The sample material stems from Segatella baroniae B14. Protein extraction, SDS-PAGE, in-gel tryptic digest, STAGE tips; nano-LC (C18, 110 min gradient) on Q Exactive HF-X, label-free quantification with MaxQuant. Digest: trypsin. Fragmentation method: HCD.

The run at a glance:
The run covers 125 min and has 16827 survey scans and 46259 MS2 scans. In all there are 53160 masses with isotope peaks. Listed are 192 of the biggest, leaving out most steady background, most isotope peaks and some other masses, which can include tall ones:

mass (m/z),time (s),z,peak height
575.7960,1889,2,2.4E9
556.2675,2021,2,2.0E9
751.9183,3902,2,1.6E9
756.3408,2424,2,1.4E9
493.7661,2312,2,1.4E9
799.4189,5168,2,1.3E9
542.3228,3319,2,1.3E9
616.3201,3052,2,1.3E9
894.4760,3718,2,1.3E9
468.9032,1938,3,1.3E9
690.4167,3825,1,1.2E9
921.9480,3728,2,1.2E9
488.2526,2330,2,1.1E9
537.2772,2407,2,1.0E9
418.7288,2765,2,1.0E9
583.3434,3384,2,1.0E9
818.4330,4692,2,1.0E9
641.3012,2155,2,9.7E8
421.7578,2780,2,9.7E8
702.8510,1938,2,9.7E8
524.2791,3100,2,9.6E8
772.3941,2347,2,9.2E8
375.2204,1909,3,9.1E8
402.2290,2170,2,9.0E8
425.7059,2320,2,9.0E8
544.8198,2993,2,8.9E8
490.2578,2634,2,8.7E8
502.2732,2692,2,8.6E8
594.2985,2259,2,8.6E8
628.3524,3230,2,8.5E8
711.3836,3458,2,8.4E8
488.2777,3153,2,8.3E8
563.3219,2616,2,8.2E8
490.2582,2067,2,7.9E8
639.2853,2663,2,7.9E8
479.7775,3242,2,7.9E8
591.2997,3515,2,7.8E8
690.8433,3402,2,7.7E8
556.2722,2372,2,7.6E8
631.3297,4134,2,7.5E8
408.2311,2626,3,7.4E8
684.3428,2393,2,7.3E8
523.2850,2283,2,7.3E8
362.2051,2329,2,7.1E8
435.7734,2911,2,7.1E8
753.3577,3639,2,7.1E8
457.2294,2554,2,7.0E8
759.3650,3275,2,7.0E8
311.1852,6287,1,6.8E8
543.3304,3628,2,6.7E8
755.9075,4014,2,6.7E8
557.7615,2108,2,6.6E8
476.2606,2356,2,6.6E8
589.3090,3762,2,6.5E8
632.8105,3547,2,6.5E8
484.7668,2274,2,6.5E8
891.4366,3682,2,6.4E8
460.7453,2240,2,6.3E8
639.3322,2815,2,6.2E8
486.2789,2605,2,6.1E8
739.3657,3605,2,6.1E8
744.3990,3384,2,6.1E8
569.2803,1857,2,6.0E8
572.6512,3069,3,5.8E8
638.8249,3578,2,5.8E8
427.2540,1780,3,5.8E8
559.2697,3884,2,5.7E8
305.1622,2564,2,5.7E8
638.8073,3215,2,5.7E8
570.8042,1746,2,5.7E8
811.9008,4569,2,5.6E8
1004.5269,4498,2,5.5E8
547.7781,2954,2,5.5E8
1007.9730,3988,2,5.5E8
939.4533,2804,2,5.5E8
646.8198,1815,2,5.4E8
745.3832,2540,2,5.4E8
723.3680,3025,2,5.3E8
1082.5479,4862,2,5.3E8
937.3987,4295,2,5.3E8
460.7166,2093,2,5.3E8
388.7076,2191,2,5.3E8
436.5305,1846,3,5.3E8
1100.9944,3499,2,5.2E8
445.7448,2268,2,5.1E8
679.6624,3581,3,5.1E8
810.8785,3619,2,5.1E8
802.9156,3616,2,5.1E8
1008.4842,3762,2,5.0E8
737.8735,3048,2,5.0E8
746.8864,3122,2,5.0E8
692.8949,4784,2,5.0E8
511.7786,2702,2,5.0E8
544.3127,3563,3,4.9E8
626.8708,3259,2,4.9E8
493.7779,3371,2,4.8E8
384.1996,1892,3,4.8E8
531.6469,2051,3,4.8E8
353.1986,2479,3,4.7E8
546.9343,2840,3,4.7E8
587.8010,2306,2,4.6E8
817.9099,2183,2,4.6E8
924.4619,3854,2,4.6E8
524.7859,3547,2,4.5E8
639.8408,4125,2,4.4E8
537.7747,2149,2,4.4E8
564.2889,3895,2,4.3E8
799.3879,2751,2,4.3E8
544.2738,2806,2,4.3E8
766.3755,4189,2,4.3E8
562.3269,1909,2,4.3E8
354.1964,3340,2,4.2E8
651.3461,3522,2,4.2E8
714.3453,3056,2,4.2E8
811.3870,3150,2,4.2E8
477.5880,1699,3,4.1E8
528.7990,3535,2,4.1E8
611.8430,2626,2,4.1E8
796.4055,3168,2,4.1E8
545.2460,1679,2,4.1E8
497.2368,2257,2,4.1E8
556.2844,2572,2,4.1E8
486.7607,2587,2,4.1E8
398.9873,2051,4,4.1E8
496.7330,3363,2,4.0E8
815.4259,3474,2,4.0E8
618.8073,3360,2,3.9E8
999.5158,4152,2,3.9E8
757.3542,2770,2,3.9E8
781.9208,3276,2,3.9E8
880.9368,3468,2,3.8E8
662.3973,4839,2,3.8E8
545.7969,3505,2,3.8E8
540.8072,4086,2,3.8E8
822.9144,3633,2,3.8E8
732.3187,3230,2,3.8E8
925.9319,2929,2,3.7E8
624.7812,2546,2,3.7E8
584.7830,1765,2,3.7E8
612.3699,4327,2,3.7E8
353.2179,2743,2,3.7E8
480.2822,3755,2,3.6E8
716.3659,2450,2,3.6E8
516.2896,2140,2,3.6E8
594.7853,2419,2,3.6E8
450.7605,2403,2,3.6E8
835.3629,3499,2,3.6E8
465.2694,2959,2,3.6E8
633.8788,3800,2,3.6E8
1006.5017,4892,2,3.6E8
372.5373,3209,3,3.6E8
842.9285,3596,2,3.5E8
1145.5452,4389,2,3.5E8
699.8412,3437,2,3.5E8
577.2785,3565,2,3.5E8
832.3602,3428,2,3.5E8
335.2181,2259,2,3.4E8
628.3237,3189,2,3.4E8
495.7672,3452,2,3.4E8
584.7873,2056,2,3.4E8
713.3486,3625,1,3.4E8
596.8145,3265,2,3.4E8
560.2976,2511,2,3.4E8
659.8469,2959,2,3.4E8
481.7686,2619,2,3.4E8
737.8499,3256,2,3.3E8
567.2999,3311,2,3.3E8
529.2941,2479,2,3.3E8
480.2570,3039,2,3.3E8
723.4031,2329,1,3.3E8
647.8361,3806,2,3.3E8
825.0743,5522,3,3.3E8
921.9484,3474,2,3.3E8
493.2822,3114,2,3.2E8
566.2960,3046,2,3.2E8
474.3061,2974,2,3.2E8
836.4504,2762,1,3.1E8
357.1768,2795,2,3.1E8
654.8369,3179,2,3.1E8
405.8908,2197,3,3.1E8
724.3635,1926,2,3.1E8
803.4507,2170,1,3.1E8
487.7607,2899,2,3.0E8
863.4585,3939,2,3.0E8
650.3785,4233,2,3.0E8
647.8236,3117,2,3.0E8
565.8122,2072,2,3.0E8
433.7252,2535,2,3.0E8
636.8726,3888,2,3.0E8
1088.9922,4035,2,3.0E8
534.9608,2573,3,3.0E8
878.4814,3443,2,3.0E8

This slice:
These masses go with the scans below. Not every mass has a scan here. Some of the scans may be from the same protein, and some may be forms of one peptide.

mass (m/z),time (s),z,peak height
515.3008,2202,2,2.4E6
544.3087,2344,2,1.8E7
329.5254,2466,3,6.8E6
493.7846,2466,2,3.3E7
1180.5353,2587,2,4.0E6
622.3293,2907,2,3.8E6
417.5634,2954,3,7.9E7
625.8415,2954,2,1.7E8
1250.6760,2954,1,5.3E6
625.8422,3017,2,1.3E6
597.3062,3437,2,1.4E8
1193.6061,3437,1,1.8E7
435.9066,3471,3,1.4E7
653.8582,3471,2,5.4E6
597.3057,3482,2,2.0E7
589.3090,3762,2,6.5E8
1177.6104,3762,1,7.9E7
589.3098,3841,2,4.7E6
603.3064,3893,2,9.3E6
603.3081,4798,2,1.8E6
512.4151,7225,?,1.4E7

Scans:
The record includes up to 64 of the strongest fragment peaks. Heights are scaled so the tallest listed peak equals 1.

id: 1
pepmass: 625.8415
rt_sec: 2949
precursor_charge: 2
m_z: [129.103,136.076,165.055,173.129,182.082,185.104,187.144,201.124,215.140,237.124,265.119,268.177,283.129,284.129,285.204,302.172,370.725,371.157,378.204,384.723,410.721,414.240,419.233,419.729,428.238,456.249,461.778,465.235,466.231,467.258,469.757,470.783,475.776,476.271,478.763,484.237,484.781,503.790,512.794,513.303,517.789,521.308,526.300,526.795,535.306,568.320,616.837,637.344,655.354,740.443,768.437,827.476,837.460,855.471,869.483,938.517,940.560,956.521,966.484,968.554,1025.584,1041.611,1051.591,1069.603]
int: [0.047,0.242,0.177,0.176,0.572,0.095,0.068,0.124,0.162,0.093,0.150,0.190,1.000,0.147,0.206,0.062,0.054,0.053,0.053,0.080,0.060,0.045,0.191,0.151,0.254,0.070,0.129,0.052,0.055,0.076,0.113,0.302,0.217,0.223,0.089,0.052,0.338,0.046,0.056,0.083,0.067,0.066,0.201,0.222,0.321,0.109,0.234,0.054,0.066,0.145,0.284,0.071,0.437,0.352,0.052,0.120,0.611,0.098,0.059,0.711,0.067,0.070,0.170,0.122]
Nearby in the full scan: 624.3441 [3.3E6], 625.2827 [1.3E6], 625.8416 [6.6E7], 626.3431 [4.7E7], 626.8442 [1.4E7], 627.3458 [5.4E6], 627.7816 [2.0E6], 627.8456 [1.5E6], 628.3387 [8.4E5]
Rank 1: KRPGESLSLTY (99%)
Peak annotations:
m/z 136.08: Y immonium
m/z 173.13: int. SL-CO
m/z 182.08: y1
m/z 187.14: int. LT-CO
m/z 201.12: int. SL
m/z 215.14: int. LT
m/z 265.12: y2-H2O
m/z 268.18: b2-NH3
m/z 283.13: y2
m/z 285.20: b2
m/z 302.17: int. SLT
m/z 371.16: int. PGES
m/z 378.20: y3-H2O
m/z 384.72: b7++
m/z 419.23: b8-H2O++
m/z 419.73: b8-NH3++
m/z 428.24: b8++
m/z 465.24: y4-H2O
m/z 475.78: b9-H2O++
m/z 476.27: b9-NH3++
m/z 484.24: int. PGESL
m/z 484.78: b9++
m/z 526.30: b10-H2O++
m/z 526.80: b10-NH3++
m/z 535.31: b10++
m/z 568.32: b5
m/z 616.84: parent-H2O++
m/z 637.34: b6-H2O
m/z 655.35: b6
m/z 740.44: a7
m/z 768.44: b7
m/z 827.48: a8
m/z 837.46: b8-H2O
m/z 855.47: b8
m/z 940.56: a9
m/z 966.48: y9
m/z 968.55: b9
m/z 1041.61: a10
m/z 1051.59: b10-H2O
m/z 1069.60: b10

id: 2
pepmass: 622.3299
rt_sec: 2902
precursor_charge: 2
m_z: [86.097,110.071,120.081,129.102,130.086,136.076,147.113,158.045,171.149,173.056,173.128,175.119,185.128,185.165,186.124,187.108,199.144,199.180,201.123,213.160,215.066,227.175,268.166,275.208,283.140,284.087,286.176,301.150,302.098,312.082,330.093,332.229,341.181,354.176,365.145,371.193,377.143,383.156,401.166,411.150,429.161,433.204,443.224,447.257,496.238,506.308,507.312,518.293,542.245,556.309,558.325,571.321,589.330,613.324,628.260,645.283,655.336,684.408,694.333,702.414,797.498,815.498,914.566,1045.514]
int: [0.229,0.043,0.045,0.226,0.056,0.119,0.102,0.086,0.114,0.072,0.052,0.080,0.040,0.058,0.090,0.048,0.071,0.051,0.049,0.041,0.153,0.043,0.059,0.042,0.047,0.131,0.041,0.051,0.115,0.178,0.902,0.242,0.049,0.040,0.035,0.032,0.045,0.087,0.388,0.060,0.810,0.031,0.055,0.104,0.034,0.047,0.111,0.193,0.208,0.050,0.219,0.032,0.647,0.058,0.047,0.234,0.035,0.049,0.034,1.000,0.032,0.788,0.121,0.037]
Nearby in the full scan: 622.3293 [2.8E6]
Rank 1: [Formyl]-EGDVIIAADGKK (90%)
Peak annotations:
m/z 86.10: L/I immonium
m/z 129.10: y1-H2O
m/z 130.09: y1-NH3
m/z 147.11: y1
m/z 158.05: b1
m/z 173.06: int. GD
m/z 185.13: int. IA
m/z 185.17: int. VI-CO
m/z 186.12: int. GK
m/z 199.18: int. II-CO
m/z 213.16: int. VI
m/z 215.07: b2
m/z 227.18: int. II
m/z 275.21: y2
m/z 301.15: int. DGK
m/z 302.10: a3
m/z 312.08: b3-H2O
m/z 330.09: b3
m/z 332.23: y3
m/z 371.19: int. IAAD
m/z 401.17: a4
m/z 411.15: b4-H2O
m/z 429.16: b4
m/z 447.26: y4
m/z 518.29: y5
m/z 542.25: b5
m/z 571.32: y6-H2O
m/z 589.33: y6
m/z 613.32: parent-H2O++
m/z 655.34: b6
m/z 684.41: y7-H2O
m/z 702.41: y7
m/z 815.50: y8
m/z 914.57: y9

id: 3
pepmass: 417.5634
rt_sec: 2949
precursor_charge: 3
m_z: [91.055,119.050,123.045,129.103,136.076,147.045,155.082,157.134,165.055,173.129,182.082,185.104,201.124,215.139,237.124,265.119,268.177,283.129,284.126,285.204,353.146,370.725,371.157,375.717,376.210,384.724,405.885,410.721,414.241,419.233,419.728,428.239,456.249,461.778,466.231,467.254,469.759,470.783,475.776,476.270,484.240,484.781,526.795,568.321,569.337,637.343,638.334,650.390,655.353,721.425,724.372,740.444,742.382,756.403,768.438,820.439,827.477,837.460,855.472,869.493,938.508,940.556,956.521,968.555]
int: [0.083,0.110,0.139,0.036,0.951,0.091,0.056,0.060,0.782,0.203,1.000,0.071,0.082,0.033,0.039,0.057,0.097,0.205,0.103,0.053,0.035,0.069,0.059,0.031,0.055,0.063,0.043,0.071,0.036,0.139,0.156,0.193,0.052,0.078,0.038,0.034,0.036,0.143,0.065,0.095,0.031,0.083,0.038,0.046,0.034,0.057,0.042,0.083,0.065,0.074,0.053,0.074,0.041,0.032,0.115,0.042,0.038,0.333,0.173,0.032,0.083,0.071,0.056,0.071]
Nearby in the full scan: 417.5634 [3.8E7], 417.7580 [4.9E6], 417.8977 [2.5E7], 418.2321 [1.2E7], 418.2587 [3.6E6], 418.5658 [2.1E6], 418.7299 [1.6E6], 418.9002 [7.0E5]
The same neutral mass as scan 1, at another charge and at about the same time. The peaks in common include scan 1's b7, b7++, b8, b8++, b9, b9++, y1 and y2.
Rank 1: KRPGESLSLTY (99%)
Peak annotations:
m/z 136.08: Y immonium
m/z 155.08: int. PG
m/z 173.13: int. SL-CO
m/z 182.08: y1
m/z 201.12: int. SL
m/z 215.14: int. LT
m/z 265.12: y2-H2O
m/z 268.18: b2-NH3
m/z 283.13: y2
m/z 284.13: int. PGE
m/z 285.20: b2
m/z 371.16: int. PGES
m/z 375.72: b7-H2O++
m/z 376.21: b7-NH3++
m/z 384.72: b7++
m/z 419.23: b8-H2O++
m/z 419.73: b8-NH3++
m/z 428.24: b8++
m/z 475.78: b9-H2O++
m/z 476.27: b9-NH3++
m/z 484.24: int. PGESL
m/z 484.78: b9++
m/z 526.80: b10-NH3++
m/z 568.32: b5
m/z 637.34: b6-H2O
m/z 655.35: b6
m/z 740.44: a7
m/z 768.44: b7
m/z 827.48: a8
m/z 837.46: b8-H2O
m/z 855.47: b8
m/z 940.56: a9
m/z 968.56: b9

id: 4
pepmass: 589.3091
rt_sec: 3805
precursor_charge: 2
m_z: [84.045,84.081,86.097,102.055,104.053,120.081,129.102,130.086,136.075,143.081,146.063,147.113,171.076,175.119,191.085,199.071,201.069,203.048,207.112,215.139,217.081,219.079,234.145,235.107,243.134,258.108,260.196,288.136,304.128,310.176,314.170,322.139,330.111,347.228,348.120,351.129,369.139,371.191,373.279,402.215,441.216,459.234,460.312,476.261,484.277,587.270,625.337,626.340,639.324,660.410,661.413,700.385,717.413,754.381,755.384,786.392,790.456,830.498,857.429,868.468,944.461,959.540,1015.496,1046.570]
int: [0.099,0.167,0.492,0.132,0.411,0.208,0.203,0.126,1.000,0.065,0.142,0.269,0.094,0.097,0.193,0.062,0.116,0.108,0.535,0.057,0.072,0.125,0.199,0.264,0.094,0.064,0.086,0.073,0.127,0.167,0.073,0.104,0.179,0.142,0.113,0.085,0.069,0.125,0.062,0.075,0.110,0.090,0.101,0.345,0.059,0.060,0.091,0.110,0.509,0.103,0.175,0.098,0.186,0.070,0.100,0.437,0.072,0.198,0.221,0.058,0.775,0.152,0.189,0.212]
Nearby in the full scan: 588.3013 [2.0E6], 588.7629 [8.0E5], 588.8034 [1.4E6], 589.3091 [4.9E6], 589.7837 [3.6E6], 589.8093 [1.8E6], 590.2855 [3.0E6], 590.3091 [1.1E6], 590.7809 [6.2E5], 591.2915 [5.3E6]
Rank 1: MSELQEIISK (99%)
Peak annotations:
m/z 84.05: E-H2O immonium
m/z 84.08: K-NH3 immonium
m/z 86.10: L/I immonium
m/z 102.06: E immonium
m/z 104.05: M immonium
m/z 129.10: y1-H2O
m/z 130.09: y1-NH3
m/z 147.11: y1
m/z 191.09: a2
m/z 201.07: b2-H2O
m/z 219.08: b2
m/z 234.15: y2
m/z 330.11: b3-H2O
m/z 347.23: y3
m/z 348.12: b3
m/z 371.19: int. ELQ
m/z 460.31: y4
m/z 484.28: int. LQEI
m/z 700.39: y6-NH3
m/z 717.41: y6
m/z 830.50: y7
m/z 959.54: y8
m/z 1046.57: y9
Further peaks fit a co-eluting peptide: YASAFYGPFR/2 at m/z 589.78, with y1 175.12, b2 235.11, b3 322.14, y4 476.26, y5 639.32, y6 786.39, y7 857.43, y8 944.46, y9 1015.50

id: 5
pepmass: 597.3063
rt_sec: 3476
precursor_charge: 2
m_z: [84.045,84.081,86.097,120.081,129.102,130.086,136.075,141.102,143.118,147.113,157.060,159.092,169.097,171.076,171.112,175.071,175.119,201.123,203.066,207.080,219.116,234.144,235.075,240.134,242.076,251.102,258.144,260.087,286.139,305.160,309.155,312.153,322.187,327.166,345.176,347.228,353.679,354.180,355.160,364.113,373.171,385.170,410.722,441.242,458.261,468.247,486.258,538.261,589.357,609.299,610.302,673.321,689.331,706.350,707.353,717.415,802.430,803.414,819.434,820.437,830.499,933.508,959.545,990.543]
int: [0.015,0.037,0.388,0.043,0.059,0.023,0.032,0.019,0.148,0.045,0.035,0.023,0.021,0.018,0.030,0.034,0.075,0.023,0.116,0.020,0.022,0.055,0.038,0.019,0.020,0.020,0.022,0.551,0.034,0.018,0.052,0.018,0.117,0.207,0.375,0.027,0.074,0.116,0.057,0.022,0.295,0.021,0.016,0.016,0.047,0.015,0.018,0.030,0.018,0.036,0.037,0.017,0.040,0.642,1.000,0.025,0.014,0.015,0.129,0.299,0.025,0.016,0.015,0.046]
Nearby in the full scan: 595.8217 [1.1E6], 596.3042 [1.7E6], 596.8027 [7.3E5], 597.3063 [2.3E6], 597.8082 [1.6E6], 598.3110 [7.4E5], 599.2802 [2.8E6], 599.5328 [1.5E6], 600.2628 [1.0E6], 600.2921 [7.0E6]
Against scan 4, this peptide measures about 15.99 Da heavier. The peaks in common include that scan's y1, y2, y3, y6, y7 and y8. Shifted by that mass: scan 4's b2 to 235.08, b3 to 364.11.
Rank 1: M[Oxidation]SELQEIISK (90%)
Peak annotations:
m/z 84.05: E-H2O immonium
m/z 84.08: K-NH3 immonium
m/z 86.10: L/I immonium
m/z 129.10: y1-H2O
m/z 130.09: y1-NH3
m/z 147.11: y1
m/z 171.08: b2-CH4SO
m/z 207.08: a2
m/z 234.14: y2
m/z 235.08: b2
m/z 347.23: y3
m/z 364.11: b3
m/z 589.36: y5
m/z 717.42: y6
m/z 830.50: y7
m/z 959.55: y8
Further peaks fit a co-eluting peptide: SDGIIPASEFR/2 at m/z 596.30, with y1 175.12, b2 203.07, b3 260.09, y2 322.19, b4 373.17, b5 486.26, y4 538.26, y5 609.30, y6 706.35, y7 819.43

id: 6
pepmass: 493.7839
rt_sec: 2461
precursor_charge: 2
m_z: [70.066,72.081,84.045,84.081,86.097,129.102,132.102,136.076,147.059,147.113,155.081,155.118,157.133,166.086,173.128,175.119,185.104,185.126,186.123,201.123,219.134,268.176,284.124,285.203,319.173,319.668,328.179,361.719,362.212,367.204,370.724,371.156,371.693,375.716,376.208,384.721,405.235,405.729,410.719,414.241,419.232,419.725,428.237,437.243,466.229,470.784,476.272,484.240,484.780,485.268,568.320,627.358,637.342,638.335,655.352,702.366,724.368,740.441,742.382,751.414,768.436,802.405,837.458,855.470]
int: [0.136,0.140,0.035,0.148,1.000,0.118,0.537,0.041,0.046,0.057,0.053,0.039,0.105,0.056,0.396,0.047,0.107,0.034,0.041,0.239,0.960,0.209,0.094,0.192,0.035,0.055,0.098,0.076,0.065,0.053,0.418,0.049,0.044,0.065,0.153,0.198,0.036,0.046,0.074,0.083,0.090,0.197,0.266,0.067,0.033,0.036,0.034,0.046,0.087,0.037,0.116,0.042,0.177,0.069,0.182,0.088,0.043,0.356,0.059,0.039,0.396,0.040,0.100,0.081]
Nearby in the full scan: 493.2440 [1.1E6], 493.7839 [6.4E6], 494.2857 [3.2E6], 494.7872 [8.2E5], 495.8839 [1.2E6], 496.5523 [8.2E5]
Relative to scan 3, this peptide measures about 264.12 Da lighter. The peaks in common include that scan's b2, b5, b6, b7, b7++, b8 and b8++.
Rank 1: KRPGESLSL (98%)
Peak annotations:
m/z 70.07: P immonium
m/z 84.05: E-H2O immonium
m/z 84.08: K-NH3 immonium
m/z 86.10: L/I immonium
m/z 132.10: y1
m/z 155.08: int. PG
m/z 201.12: y2-H2O
m/z 219.13: y2
m/z 268.18: b2-NH3
m/z 284.12: int. PGE
m/z 285.20: b2
m/z 319.17: b6-H2O++
m/z 319.67: b6-NH3++
m/z 328.18: b6++
m/z 371.16: int. PGES
m/z 375.72: b7-H2O++
m/z 376.21: b7-NH3++
m/z 384.72: b7++
m/z 419.23: b8-H2O++
m/z 419.73: b8-NH3++
m/z 428.24: b8++
m/z 484.24: int. PGESL
m/z 484.78: parent-H2O++
m/z 485.27: parent-NH3++
m/z 568.32: b5
m/z 627.36: a6
m/z 637.34: b6-H2O
m/z 655.35: b6
m/z 702.37: y7
m/z 740.44: a7
m/z 751.41: b7-NH3
m/z 768.44: b7
m/z 837.46: b8-H2O
m/z 855.47: b8

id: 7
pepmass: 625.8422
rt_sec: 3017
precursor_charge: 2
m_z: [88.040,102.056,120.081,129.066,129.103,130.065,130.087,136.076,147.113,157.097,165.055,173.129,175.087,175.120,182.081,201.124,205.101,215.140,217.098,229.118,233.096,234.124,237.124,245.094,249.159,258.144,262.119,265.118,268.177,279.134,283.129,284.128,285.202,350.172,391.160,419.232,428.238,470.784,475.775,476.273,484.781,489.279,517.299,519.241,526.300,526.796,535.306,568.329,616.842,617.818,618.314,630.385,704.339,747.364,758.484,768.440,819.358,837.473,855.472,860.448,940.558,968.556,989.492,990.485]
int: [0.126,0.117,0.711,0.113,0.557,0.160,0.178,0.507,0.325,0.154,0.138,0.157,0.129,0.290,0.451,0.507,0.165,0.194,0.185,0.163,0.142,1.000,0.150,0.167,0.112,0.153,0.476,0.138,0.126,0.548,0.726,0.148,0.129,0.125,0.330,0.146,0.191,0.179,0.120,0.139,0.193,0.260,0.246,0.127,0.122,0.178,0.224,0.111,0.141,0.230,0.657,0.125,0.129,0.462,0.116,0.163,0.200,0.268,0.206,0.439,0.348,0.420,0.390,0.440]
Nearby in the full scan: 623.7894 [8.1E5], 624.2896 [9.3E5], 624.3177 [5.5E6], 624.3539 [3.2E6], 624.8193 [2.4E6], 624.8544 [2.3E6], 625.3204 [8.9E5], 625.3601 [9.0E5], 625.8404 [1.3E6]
The same precursor as scan 1. The peaks in common include that scan's b7, b8, b8++, b9, b9++, b10++, y1 and y2.
Rank 1: KRPGESLSLTY (99%)
Peak annotations:
m/z 102.06: E immonium
m/z 136.08: Y immonium
m/z 182.08: y1
m/z 265.12: y2-H2O
m/z 268.18: b2-NH3
m/z 283.13: y2
m/z 285.20: b2
m/z 419.23: b8-H2O++
m/z 428.24: b8++
m/z 475.78: b9-H2O++
m/z 476.27: b9-NH3++
m/z 484.78: b9++
m/z 526.30: b10-H2O++
m/z 526.80: b10-NH3++
m/z 535.31: b10++
m/z 568.33: b5
m/z 616.84: parent-H2O++
m/z 768.44: b7
m/z 855.47: b8
m/z 940.56: a9
m/z 968.56: b9

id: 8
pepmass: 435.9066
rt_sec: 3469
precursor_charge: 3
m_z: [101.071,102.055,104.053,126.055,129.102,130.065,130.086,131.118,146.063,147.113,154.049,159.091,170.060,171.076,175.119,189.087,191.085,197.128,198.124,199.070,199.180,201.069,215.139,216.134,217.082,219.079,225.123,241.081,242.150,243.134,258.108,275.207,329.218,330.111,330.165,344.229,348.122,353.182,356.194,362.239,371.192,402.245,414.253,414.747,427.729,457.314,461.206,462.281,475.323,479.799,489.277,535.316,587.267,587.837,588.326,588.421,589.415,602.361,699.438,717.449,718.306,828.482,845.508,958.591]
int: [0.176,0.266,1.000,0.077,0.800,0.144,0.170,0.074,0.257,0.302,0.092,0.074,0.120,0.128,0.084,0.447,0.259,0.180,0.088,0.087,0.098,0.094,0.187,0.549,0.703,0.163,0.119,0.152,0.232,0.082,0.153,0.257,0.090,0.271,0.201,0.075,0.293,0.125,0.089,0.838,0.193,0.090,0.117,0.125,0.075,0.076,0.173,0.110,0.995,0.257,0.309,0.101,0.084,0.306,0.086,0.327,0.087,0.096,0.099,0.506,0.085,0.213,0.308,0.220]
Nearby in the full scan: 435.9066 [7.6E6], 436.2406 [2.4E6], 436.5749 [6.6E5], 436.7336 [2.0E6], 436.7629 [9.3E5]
Compared with scan 4, the neutral mass is about 128.09 Da heavier. Shared peaks include scan 4's b2, b3 and y1. Shifted by that mass: scan 4's y2 to 362.24 (y3 here), y3 to 475.32 (y4 here), y6 to 845.51 (y7 here), y7 to 958.59 (y8 here).
Rank 1: MSELQEIISKK (99%)
Peak annotations:
m/z 101.07: Q immonium
m/z 102.06: E immonium
m/z 104.05: M immonium
m/z 129.10: y1-H2O
m/z 130.09: y1-NH3
m/z 147.11: y1
m/z 189.09: int. SE-CO
m/z 191.09: a2
m/z 198.12: int. SK-H2O
m/z 199.07: int. SE-H2O
m/z 201.07: b2-H2O
m/z 215.14: int. EL-CO
m/z 216.13: int. SK
m/z 217.08: int. SE
m/z 219.08: b2
m/z 225.12: int. EL-H2O
m/z 242.15: int. LQ
m/z 243.13: int. EL
m/z 258.11: int. QE
m/z 275.21: y2
m/z 329.22: int. ISK
m/z 330.11: b3-H2O
m/z 330.17: int. SEL
m/z 344.23: y3-H2O
m/z 348.12: b3
m/z 353.18: int. ELQ-H2O
m/z 362.24: y3
m/z 371.19: int. ELQ
m/z 414.25: y7-H2O++
m/z 414.75: y7-NH3++
m/z 457.31: y4-H2O
m/z 461.21: b4
m/z 475.32: y4
m/z 479.80: y8++
m/z 535.32: y9-H2O++
m/z 587.84: y10++
m/z 699.44: y6-H2O
m/z 717.45: y6
m/z 718.31: b6
m/z 828.48: y7-NH3
m/z 845.51: y7
m/z 958.59: y8

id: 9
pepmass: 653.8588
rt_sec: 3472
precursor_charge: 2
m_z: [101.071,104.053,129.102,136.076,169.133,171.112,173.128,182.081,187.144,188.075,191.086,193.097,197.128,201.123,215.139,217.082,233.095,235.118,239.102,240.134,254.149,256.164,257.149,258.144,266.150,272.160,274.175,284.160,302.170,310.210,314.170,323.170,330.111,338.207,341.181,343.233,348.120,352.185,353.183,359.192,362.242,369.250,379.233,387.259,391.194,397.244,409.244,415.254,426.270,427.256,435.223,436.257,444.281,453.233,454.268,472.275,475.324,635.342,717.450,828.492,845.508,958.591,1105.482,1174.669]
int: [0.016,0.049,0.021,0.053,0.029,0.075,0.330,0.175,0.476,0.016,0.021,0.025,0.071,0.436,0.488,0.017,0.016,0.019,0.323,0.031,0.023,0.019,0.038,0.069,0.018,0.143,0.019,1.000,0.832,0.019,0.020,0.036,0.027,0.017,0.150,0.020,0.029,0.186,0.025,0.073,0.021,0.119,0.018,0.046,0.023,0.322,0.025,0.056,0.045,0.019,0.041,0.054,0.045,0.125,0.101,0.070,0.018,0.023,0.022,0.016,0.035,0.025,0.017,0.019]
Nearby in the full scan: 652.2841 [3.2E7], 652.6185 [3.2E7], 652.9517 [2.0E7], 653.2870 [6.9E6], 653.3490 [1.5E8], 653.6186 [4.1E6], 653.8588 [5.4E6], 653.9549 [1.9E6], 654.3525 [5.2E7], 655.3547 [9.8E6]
Rank 1: MSELQEIISKK isolated at M+1 (80%)
Peak annotations:
m/z 101.07: Q immonium
m/z 104.05: M immonium
m/z 129.10: y1-H2O
m/z 191.09: a2
m/z 330.11: b3-H2O
m/z 348.12: b3
m/z 362.24: y3
m/z 475.32: y4
m/z 717.45: y6
m/z 845.51: y7
m/z 958.59: y8
m/z 1174.67: y10

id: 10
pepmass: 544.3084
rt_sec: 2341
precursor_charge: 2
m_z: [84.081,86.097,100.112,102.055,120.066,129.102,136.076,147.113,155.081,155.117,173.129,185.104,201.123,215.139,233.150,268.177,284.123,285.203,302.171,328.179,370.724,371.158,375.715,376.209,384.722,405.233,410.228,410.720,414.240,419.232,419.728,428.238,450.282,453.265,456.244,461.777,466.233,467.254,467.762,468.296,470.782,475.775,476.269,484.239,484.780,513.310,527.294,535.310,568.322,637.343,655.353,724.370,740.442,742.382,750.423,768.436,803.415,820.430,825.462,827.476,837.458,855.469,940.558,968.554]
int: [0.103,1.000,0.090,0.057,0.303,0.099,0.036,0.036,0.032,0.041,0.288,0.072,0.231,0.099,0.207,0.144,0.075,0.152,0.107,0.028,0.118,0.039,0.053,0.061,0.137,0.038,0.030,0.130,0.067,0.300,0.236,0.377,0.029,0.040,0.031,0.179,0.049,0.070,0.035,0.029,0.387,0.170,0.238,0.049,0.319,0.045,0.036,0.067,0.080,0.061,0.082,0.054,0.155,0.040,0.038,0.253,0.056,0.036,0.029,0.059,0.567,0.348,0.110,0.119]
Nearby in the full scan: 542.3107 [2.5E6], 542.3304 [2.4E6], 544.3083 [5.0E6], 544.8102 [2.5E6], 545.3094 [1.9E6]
Against scan 6, this peptide measures about 101.05 Da heavier. Shared peaks include scan 6's b2, b5, b6, b6++, b7, b7++, b8 and b8++. Shifted by that mass: scan 6's y1 to 233.15 (y2 here), y7 to 803.42 (y8 here).
Rank 1: KRPGESLSLT (99%)
Peak annotations:
m/z 84.08: K-NH3 immonium
m/z 86.10: L/I immonium
m/z 102.06: y1-H2O
m/z 120.07: y1
m/z 155.08: int. PG
m/z 173.13: int. SL-CO
m/z 201.12: int. SL
m/z 215.14: y2-H2O
m/z 233.15: y2
m/z 268.18: b2-NH3
m/z 284.12: int. PGE
m/z 285.20: b2
m/z 302.17: y3-H2O
m/z 328.18: b6++
m/z 371.16: int. PGES
m/z 375.72: b7-H2O++
m/z 376.21: b7-NH3++
m/z 384.72: b7++
m/z 419.23: b8-H2O++
m/z 419.73: b8-NH3++
m/z 428.24: b8++
m/z 475.78: b9-H2O++
m/z 476.27: b9-NH3++
m/z 484.24: int. PGESL
m/z 484.78: b9++
m/z 568.32: b5
m/z 637.34: b6-H2O
m/z 655.35: b6
m/z 740.44: a7
m/z 750.42: b7-H2O
m/z 768.44: b7
m/z 803.42: y8
m/z 827.48: a8
m/z 837.46: b8-H2O
m/z 855.47: b8
m/z 940.56: a9
m/z 968.55: b9

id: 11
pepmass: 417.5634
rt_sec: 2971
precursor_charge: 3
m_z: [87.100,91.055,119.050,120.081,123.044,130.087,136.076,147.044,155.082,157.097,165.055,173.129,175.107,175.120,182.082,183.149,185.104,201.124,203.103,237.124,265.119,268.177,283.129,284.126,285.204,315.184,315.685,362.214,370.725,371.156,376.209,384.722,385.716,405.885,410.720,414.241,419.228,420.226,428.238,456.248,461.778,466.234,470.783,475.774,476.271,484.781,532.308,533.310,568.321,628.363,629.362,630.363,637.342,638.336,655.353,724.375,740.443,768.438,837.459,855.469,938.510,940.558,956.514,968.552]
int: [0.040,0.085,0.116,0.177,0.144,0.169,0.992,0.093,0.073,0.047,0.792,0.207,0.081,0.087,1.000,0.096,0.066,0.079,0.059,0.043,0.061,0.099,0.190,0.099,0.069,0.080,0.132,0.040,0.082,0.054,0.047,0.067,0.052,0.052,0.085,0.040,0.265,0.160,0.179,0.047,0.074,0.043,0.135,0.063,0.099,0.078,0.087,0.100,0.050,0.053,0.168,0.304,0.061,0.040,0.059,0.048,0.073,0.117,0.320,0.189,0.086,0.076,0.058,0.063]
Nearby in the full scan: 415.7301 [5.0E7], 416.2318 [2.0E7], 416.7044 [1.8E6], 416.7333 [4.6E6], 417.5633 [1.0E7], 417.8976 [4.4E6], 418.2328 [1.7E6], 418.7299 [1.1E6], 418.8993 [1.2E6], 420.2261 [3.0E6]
The same precursor as scan 3 and at about the same time. Shared peaks include that scan's b7, b7++, b8, b8++, b9, b9++, y1 and y2.
Rank 1: KRPGESLSLTY (99%)
Peak annotations:
m/z 136.08: Y immonium
m/z 155.08: int. PG
m/z 173.13: int. SL-CO
m/z 182.08: y1
m/z 201.12: int. SL
m/z 265.12: y2-H2O
m/z 268.18: b2-NH3
m/z 283.13: y2
m/z 284.13: int. PGE
m/z 285.20: b2
m/z 371.16: int. PGES
m/z 376.21: b7-NH3++
m/z 384.72: b7++
m/z 419.23: b8-H2O++
m/z 428.24: b8++
m/z 475.77: b9-H2O++
m/z 476.27: b9-NH3++
m/z 484.78: b9++
m/z 568.32: b5
m/z 637.34: b6-H2O
m/z 655.35: b6
m/z 740.44: a7
m/z 768.44: b7
m/z 837.46: b8-H2O
m/z 855.47: b8
m/z 940.56: a9
m/z 968.55: b9

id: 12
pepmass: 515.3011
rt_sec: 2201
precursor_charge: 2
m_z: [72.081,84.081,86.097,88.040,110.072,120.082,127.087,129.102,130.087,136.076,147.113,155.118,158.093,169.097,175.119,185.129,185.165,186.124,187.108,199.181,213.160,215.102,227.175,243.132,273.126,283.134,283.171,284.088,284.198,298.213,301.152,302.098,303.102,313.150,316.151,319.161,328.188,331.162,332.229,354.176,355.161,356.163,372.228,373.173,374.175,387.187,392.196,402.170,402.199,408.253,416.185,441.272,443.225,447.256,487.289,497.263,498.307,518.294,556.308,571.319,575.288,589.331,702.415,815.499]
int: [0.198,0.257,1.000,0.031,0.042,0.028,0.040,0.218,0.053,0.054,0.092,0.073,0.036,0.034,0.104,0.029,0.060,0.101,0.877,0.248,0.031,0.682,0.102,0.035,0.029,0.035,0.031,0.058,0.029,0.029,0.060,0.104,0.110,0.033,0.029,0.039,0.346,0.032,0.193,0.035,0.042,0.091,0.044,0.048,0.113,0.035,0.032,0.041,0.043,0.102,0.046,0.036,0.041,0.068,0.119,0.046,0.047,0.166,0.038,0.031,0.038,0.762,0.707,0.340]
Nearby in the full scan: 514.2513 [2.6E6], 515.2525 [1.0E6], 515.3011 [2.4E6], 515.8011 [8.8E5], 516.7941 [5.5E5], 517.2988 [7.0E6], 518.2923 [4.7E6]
Relative to scan 2, this peptide measures about 214.06 Da lighter. Recurring here: scan 2's y1, y3, y4, y5, y6, y7 and y8. Moved by the same mass: scan 2's b4 to 215.10 (b2 here), b5 to 328.19 (b3 here), b6 to 441.27 (b4 here).
Rank 1: DVIIAADGKK (99%)
Peak annotations:
m/z 72.08: V immonium
m/z 84.08: K-NH3 immonium
m/z 86.10: L/I immonium
m/z 88.04: a1
m/z 129.10: y1-H2O
m/z 130.09: y1-NH3
m/z 147.11: y1
m/z 185.13: int. IA
m/z 185.17: int. VI-CO
m/z 186.12: int. GK
m/z 187.11: a2
m/z 199.18: int. II-CO
m/z 213.16: int. VI
m/z 215.10: b2
m/z 227.18: int. II
m/z 298.21: int. IIA
m/z 301.15: int. DGK
m/z 328.19: b3
m/z 332.23: y3
m/z 408.25: y8++
m/z 441.27: b4
m/z 447.26: y4
m/z 518.29: y5
m/z 571.32: y6-H2O
m/z 589.33: y6
m/z 702.42: y7
m/z 815.50: y8

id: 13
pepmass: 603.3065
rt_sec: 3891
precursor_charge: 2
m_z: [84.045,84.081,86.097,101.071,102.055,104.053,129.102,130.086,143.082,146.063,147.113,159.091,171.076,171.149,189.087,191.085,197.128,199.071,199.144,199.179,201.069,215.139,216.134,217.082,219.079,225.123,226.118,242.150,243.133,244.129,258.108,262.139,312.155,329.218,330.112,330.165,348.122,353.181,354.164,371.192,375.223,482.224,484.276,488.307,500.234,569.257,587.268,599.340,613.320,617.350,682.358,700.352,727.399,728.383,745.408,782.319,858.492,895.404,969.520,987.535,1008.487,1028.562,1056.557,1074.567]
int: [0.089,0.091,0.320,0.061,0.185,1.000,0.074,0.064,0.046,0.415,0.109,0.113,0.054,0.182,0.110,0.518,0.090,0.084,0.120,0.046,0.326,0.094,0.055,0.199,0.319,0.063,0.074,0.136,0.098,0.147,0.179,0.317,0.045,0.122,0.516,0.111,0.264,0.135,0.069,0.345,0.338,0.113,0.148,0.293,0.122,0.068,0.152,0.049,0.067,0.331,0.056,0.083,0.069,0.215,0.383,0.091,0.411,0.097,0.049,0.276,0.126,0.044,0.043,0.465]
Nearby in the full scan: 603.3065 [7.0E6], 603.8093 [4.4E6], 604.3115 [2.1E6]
Compared with scan 4, the neutral mass is about 27.99 Da heavier. Recurring here: that scan's b2, b3 and y1. Moved by the same mass: scan 4's y2 to 262.14, y3 to 375.22, y4 to 488.31, y6 to 745.41, y7 to 858.49.
Rank 1: MSELQEIIS[Formyl]K (90%)
Peak annotations:
m/z 84.05: E-H2O immonium
m/z 84.08: K-NH3 immonium
m/z 86.10: L/I immonium
m/z 101.07: Q immonium
m/z 102.06: E immonium
m/z 104.05: M immonium
m/z 129.10: y1-H2O
m/z 130.09: y1-NH3
m/z 147.11: y1
m/z 189.09: int. SE-CO
m/z 191.09: a2
m/z 199.07: int. SE-H2O
m/z 201.07: b2-H2O
m/z 215.14: int. EL-CO
m/z 217.08: int. SE
m/z 219.08: b2
m/z 225.12: int. EL-H2O
m/z 242.15: int. LQ
m/z 243.13: int. EL
m/z 244.13: y2-H2O
m/z 258.11: int. QE
m/z 262.14: y2
m/z 312.16: int. SEL-H2O
m/z 330.11: b3-H2O
m/z 330.17: int. SEL
m/z 348.12: b3
m/z 353.18: int. ELQ-H2O
m/z 371.19: int. ELQ
m/z 375.22: y3
m/z 484.28: int. LQEI
m/z 488.31: y4
m/z 500.23: int. ELQE
m/z 599.34: y5-H2O
m/z 617.35: y5
m/z 727.40: y6-H2O
m/z 728.38: y6-NH3
m/z 745.41: y6
m/z 858.49: y7
m/z 969.52: y8-H2O
m/z 987.54: y8
m/z 1056.56: y9-H2O
m/z 1074.57: y9

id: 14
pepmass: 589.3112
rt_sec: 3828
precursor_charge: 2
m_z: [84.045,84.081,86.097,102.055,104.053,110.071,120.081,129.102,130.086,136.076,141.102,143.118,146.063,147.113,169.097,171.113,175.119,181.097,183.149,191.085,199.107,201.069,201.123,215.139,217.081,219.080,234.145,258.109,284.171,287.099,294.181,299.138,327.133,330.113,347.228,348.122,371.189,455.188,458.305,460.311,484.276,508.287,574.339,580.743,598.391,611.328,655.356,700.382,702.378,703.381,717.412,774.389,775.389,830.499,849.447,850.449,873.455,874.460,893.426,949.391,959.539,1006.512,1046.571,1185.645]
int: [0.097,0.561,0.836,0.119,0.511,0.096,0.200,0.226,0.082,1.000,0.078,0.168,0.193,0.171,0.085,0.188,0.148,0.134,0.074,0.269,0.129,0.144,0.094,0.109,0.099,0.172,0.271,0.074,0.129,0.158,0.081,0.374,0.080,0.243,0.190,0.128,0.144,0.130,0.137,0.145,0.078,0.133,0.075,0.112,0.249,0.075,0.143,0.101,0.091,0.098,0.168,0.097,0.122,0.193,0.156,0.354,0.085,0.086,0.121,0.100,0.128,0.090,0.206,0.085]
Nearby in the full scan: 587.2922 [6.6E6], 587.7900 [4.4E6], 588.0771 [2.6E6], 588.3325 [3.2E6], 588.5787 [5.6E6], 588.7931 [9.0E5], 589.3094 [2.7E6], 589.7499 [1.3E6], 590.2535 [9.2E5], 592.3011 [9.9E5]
The same precursor as scan 4 and at about the same time. Shared peaks include scan 4's y1, y2, y3, y4, y6, y7, y8 and y9.
Rank 1: MSELQEIISK (99%)
Peak annotations:
m/z 84.05: E-H2O immonium
m/z 84.08: K-NH3 immonium
m/z 86.10: L/I immonium
m/z 102.06: E immonium
m/z 104.05: M immonium
m/z 129.10: y1-H2O
m/z 130.09: y1-NH3
m/z 147.11: y1
m/z 191.09: a2
m/z 201.07: b2-H2O
m/z 219.08: b2
m/z 234.15: y2
m/z 330.11: b3-H2O
m/z 347.23: y3
m/z 348.12: b3
m/z 371.19: int. ELQ
m/z 460.31: y4
m/z 484.28: int. LQEI
m/z 700.38: y6-NH3
m/z 717.41: y6
m/z 830.50: y7
m/z 959.54: y8
m/z 1046.57: y9
Further peaks fit a co-eluting peptide: KVVISAPAGNDLPTIVYNVNHK/4 at m/z 588.08, with y2 284.17, b6 598.39, y5 611.33, y6 774.39, y7 873.46

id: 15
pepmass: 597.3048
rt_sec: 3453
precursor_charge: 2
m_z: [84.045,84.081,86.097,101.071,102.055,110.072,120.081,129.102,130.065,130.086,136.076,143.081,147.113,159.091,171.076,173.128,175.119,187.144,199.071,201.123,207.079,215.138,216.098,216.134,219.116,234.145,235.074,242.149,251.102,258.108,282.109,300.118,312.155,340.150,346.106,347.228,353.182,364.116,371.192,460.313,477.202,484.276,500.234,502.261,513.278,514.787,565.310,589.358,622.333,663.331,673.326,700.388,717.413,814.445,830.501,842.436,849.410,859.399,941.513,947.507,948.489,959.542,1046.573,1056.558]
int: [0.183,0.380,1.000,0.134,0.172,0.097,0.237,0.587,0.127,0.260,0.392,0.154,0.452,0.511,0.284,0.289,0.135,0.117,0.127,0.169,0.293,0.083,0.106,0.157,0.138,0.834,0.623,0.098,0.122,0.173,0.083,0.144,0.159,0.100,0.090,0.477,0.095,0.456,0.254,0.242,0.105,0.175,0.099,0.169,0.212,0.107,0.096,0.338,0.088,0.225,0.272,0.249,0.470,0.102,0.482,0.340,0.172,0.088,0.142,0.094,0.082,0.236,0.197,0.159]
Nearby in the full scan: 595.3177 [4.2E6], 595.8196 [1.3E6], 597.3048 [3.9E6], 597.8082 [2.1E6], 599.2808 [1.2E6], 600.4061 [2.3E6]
The same precursor as scan 5 and at about the same time. Shared peaks include scan 5's b3, y1, y2, y3, y5, y6, y7 and y8.
Rank 1: M[Oxidation]SELQEIISK (99%)
Peak annotations:
m/z 84.05: E-H2O immonium
m/z 84.08: K-NH3 immonium
m/z 86.10: L/I immonium
m/z 101.07: Q immonium
m/z 102.06: E immonium
m/z 129.10: y1-H2O
m/z 130.09: y1-NH3
m/z 147.11: y1
m/z 171.08: b2-CH4SO
m/z 173.13: int. IS-CO
m/z 201.12: int. IS
m/z 207.08: a2
m/z 216.13: y2-H2O
m/z 234.15: y2
m/z 235.07: b2
m/z 242.15: int. LQ
m/z 258.11: int. QE
m/z 300.12: b3-CH4SO
m/z 346.11: b3-H2O
m/z 347.23: y3
m/z 353.18: int. ELQ-H2O
m/z 364.12: b3
m/z 371.19: int. ELQ
m/z 460.31: y4
m/z 477.20: b4
m/z 484.28: int. LQEI
m/z 500.23: int. ELQE
m/z 514.79: y9-H2O++
m/z 565.31: parent-CH4SO++
m/z 589.36: y5
m/z 700.39: y6-NH3
m/z 717.41: y6
m/z 830.50: y7
m/z 959.54: y8
m/z 1046.57: y9

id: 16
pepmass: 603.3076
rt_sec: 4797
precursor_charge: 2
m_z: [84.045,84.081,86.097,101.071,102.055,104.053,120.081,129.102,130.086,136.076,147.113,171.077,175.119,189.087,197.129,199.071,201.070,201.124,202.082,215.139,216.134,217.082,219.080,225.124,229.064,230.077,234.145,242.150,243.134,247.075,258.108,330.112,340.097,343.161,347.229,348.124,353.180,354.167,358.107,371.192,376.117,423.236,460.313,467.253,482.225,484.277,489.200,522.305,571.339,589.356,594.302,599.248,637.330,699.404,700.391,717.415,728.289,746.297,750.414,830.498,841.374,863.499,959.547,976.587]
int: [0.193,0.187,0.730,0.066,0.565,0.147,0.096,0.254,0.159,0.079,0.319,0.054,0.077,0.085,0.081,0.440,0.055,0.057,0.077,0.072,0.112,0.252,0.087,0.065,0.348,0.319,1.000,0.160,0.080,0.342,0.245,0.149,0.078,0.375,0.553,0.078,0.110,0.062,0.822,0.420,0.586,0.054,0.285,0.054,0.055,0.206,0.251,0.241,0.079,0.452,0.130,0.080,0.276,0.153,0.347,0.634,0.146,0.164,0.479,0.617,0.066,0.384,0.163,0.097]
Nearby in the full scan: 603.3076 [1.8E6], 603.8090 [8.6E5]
Compared with scan 14, this peptide measures about 27.99 Da heavier. The peaks in common include scan 14's y1, y2, y3, y4, y6, y7 and y8. Shifted by that mass: scan 14's b2 to 247.08, b3 to 376.12.
Rank 1: [Formyl]-MSELQEIISK (75%); else MS[Formyl]ELQEIISK (15%)
Too few site-determining ions to place the modification firmly.
Peak annotations (top candidate):
m/z 84.05: E-H2O immonium
m/z 84.08: K-NH3 immonium
m/z 86.10: L/I immonium
m/z 101.07: Q immonium
m/z 102.06: E immonium
m/z 104.05: M immonium
m/z 129.10: y1-H2O
m/z 130.09: y1-NH3
m/z 147.11: y1
m/z 189.09: int. SE-CO
m/z 199.07: int. SE-H2O
m/z 201.12: int. IS
m/z 215.14: int. EL-CO
m/z 216.13: y2-H2O
m/z 217.08: int. SE
m/z 219.08: a2
m/z 225.12: int. EL-H2O
m/z 229.06: b2-H2O
m/z 234.15: y2
m/z 242.15: int. LQ
m/z 243.13: int. EL
m/z 247.08: b2
m/z 258.11: int. QE
m/z 347.23: y3
m/z 348.12: a3
m/z 353.18: int. ELQ-H2O
m/z 358.11: b3-H2O
m/z 371.19: int. ELQ
m/z 376.12: b3
m/z 460.31: y4
m/z 484.28: int. LQEI
m/z 489.20: b4
m/z 589.36: y5
m/z 594.30: parent-H2O++
m/z 599.25: b5-H2O
m/z 699.40: y6-H2O
m/z 700.39: y6-NH3
m/z 717.42: y6
m/z 728.29: b6-H2O
m/z 746.30: b6
m/z 830.50: y7
m/z 841.37: b7-H2O
m/z 959.55: y8

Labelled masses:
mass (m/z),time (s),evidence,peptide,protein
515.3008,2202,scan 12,DVIIAADGKK,htrA
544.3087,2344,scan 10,KRPGESLSLT,htrA
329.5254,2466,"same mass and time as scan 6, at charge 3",KRPGESLSL,htrA
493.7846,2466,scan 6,KRPGESLSL,htrA
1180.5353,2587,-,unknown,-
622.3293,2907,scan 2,[Formyl]-EGDVIIAADGKK,htrA
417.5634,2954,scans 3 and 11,KRPGESLSLTY,htrA
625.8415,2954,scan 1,KRPGESLSLTY,htrA
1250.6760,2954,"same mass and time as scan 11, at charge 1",KRPGESLSLTY,htrA
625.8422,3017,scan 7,KRPGESLSLTY,htrA
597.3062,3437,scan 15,M[Oxidation]SELQEIISK,htrA
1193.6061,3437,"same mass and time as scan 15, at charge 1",M[Oxidation]SELQEIISK,htrA
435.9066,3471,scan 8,MSELQEIISKK,htrA
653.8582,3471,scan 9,MSELQEIISKK isolated at M+1 (uncertain),"htrA, if the peptide is right"
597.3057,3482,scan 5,M[Oxidation]SELQEIISK,htrA
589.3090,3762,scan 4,MSELQEIISK,htrA
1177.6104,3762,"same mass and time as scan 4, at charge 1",MSELQEIISK,htrA
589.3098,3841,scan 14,MSELQEIISK,htrA
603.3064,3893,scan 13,MSELQEIIS[Formyl]K,htrA
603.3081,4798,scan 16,[Formyl]-MSELQEIISK (site uncertain),htrA
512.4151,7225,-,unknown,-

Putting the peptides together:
- Scans 1, 2, 3, 4, 5, 6, 7, 8, 10, 11, 12, 13, 14, 15 and 16: 7 peptides of Probable periplasmic serine endoprotease DegP-like (htrA, D8DWJ3, Segatella baroniae). These scans cover residues 334-345 and 349-369 of its 492 residues. Scan 9 may belong here too.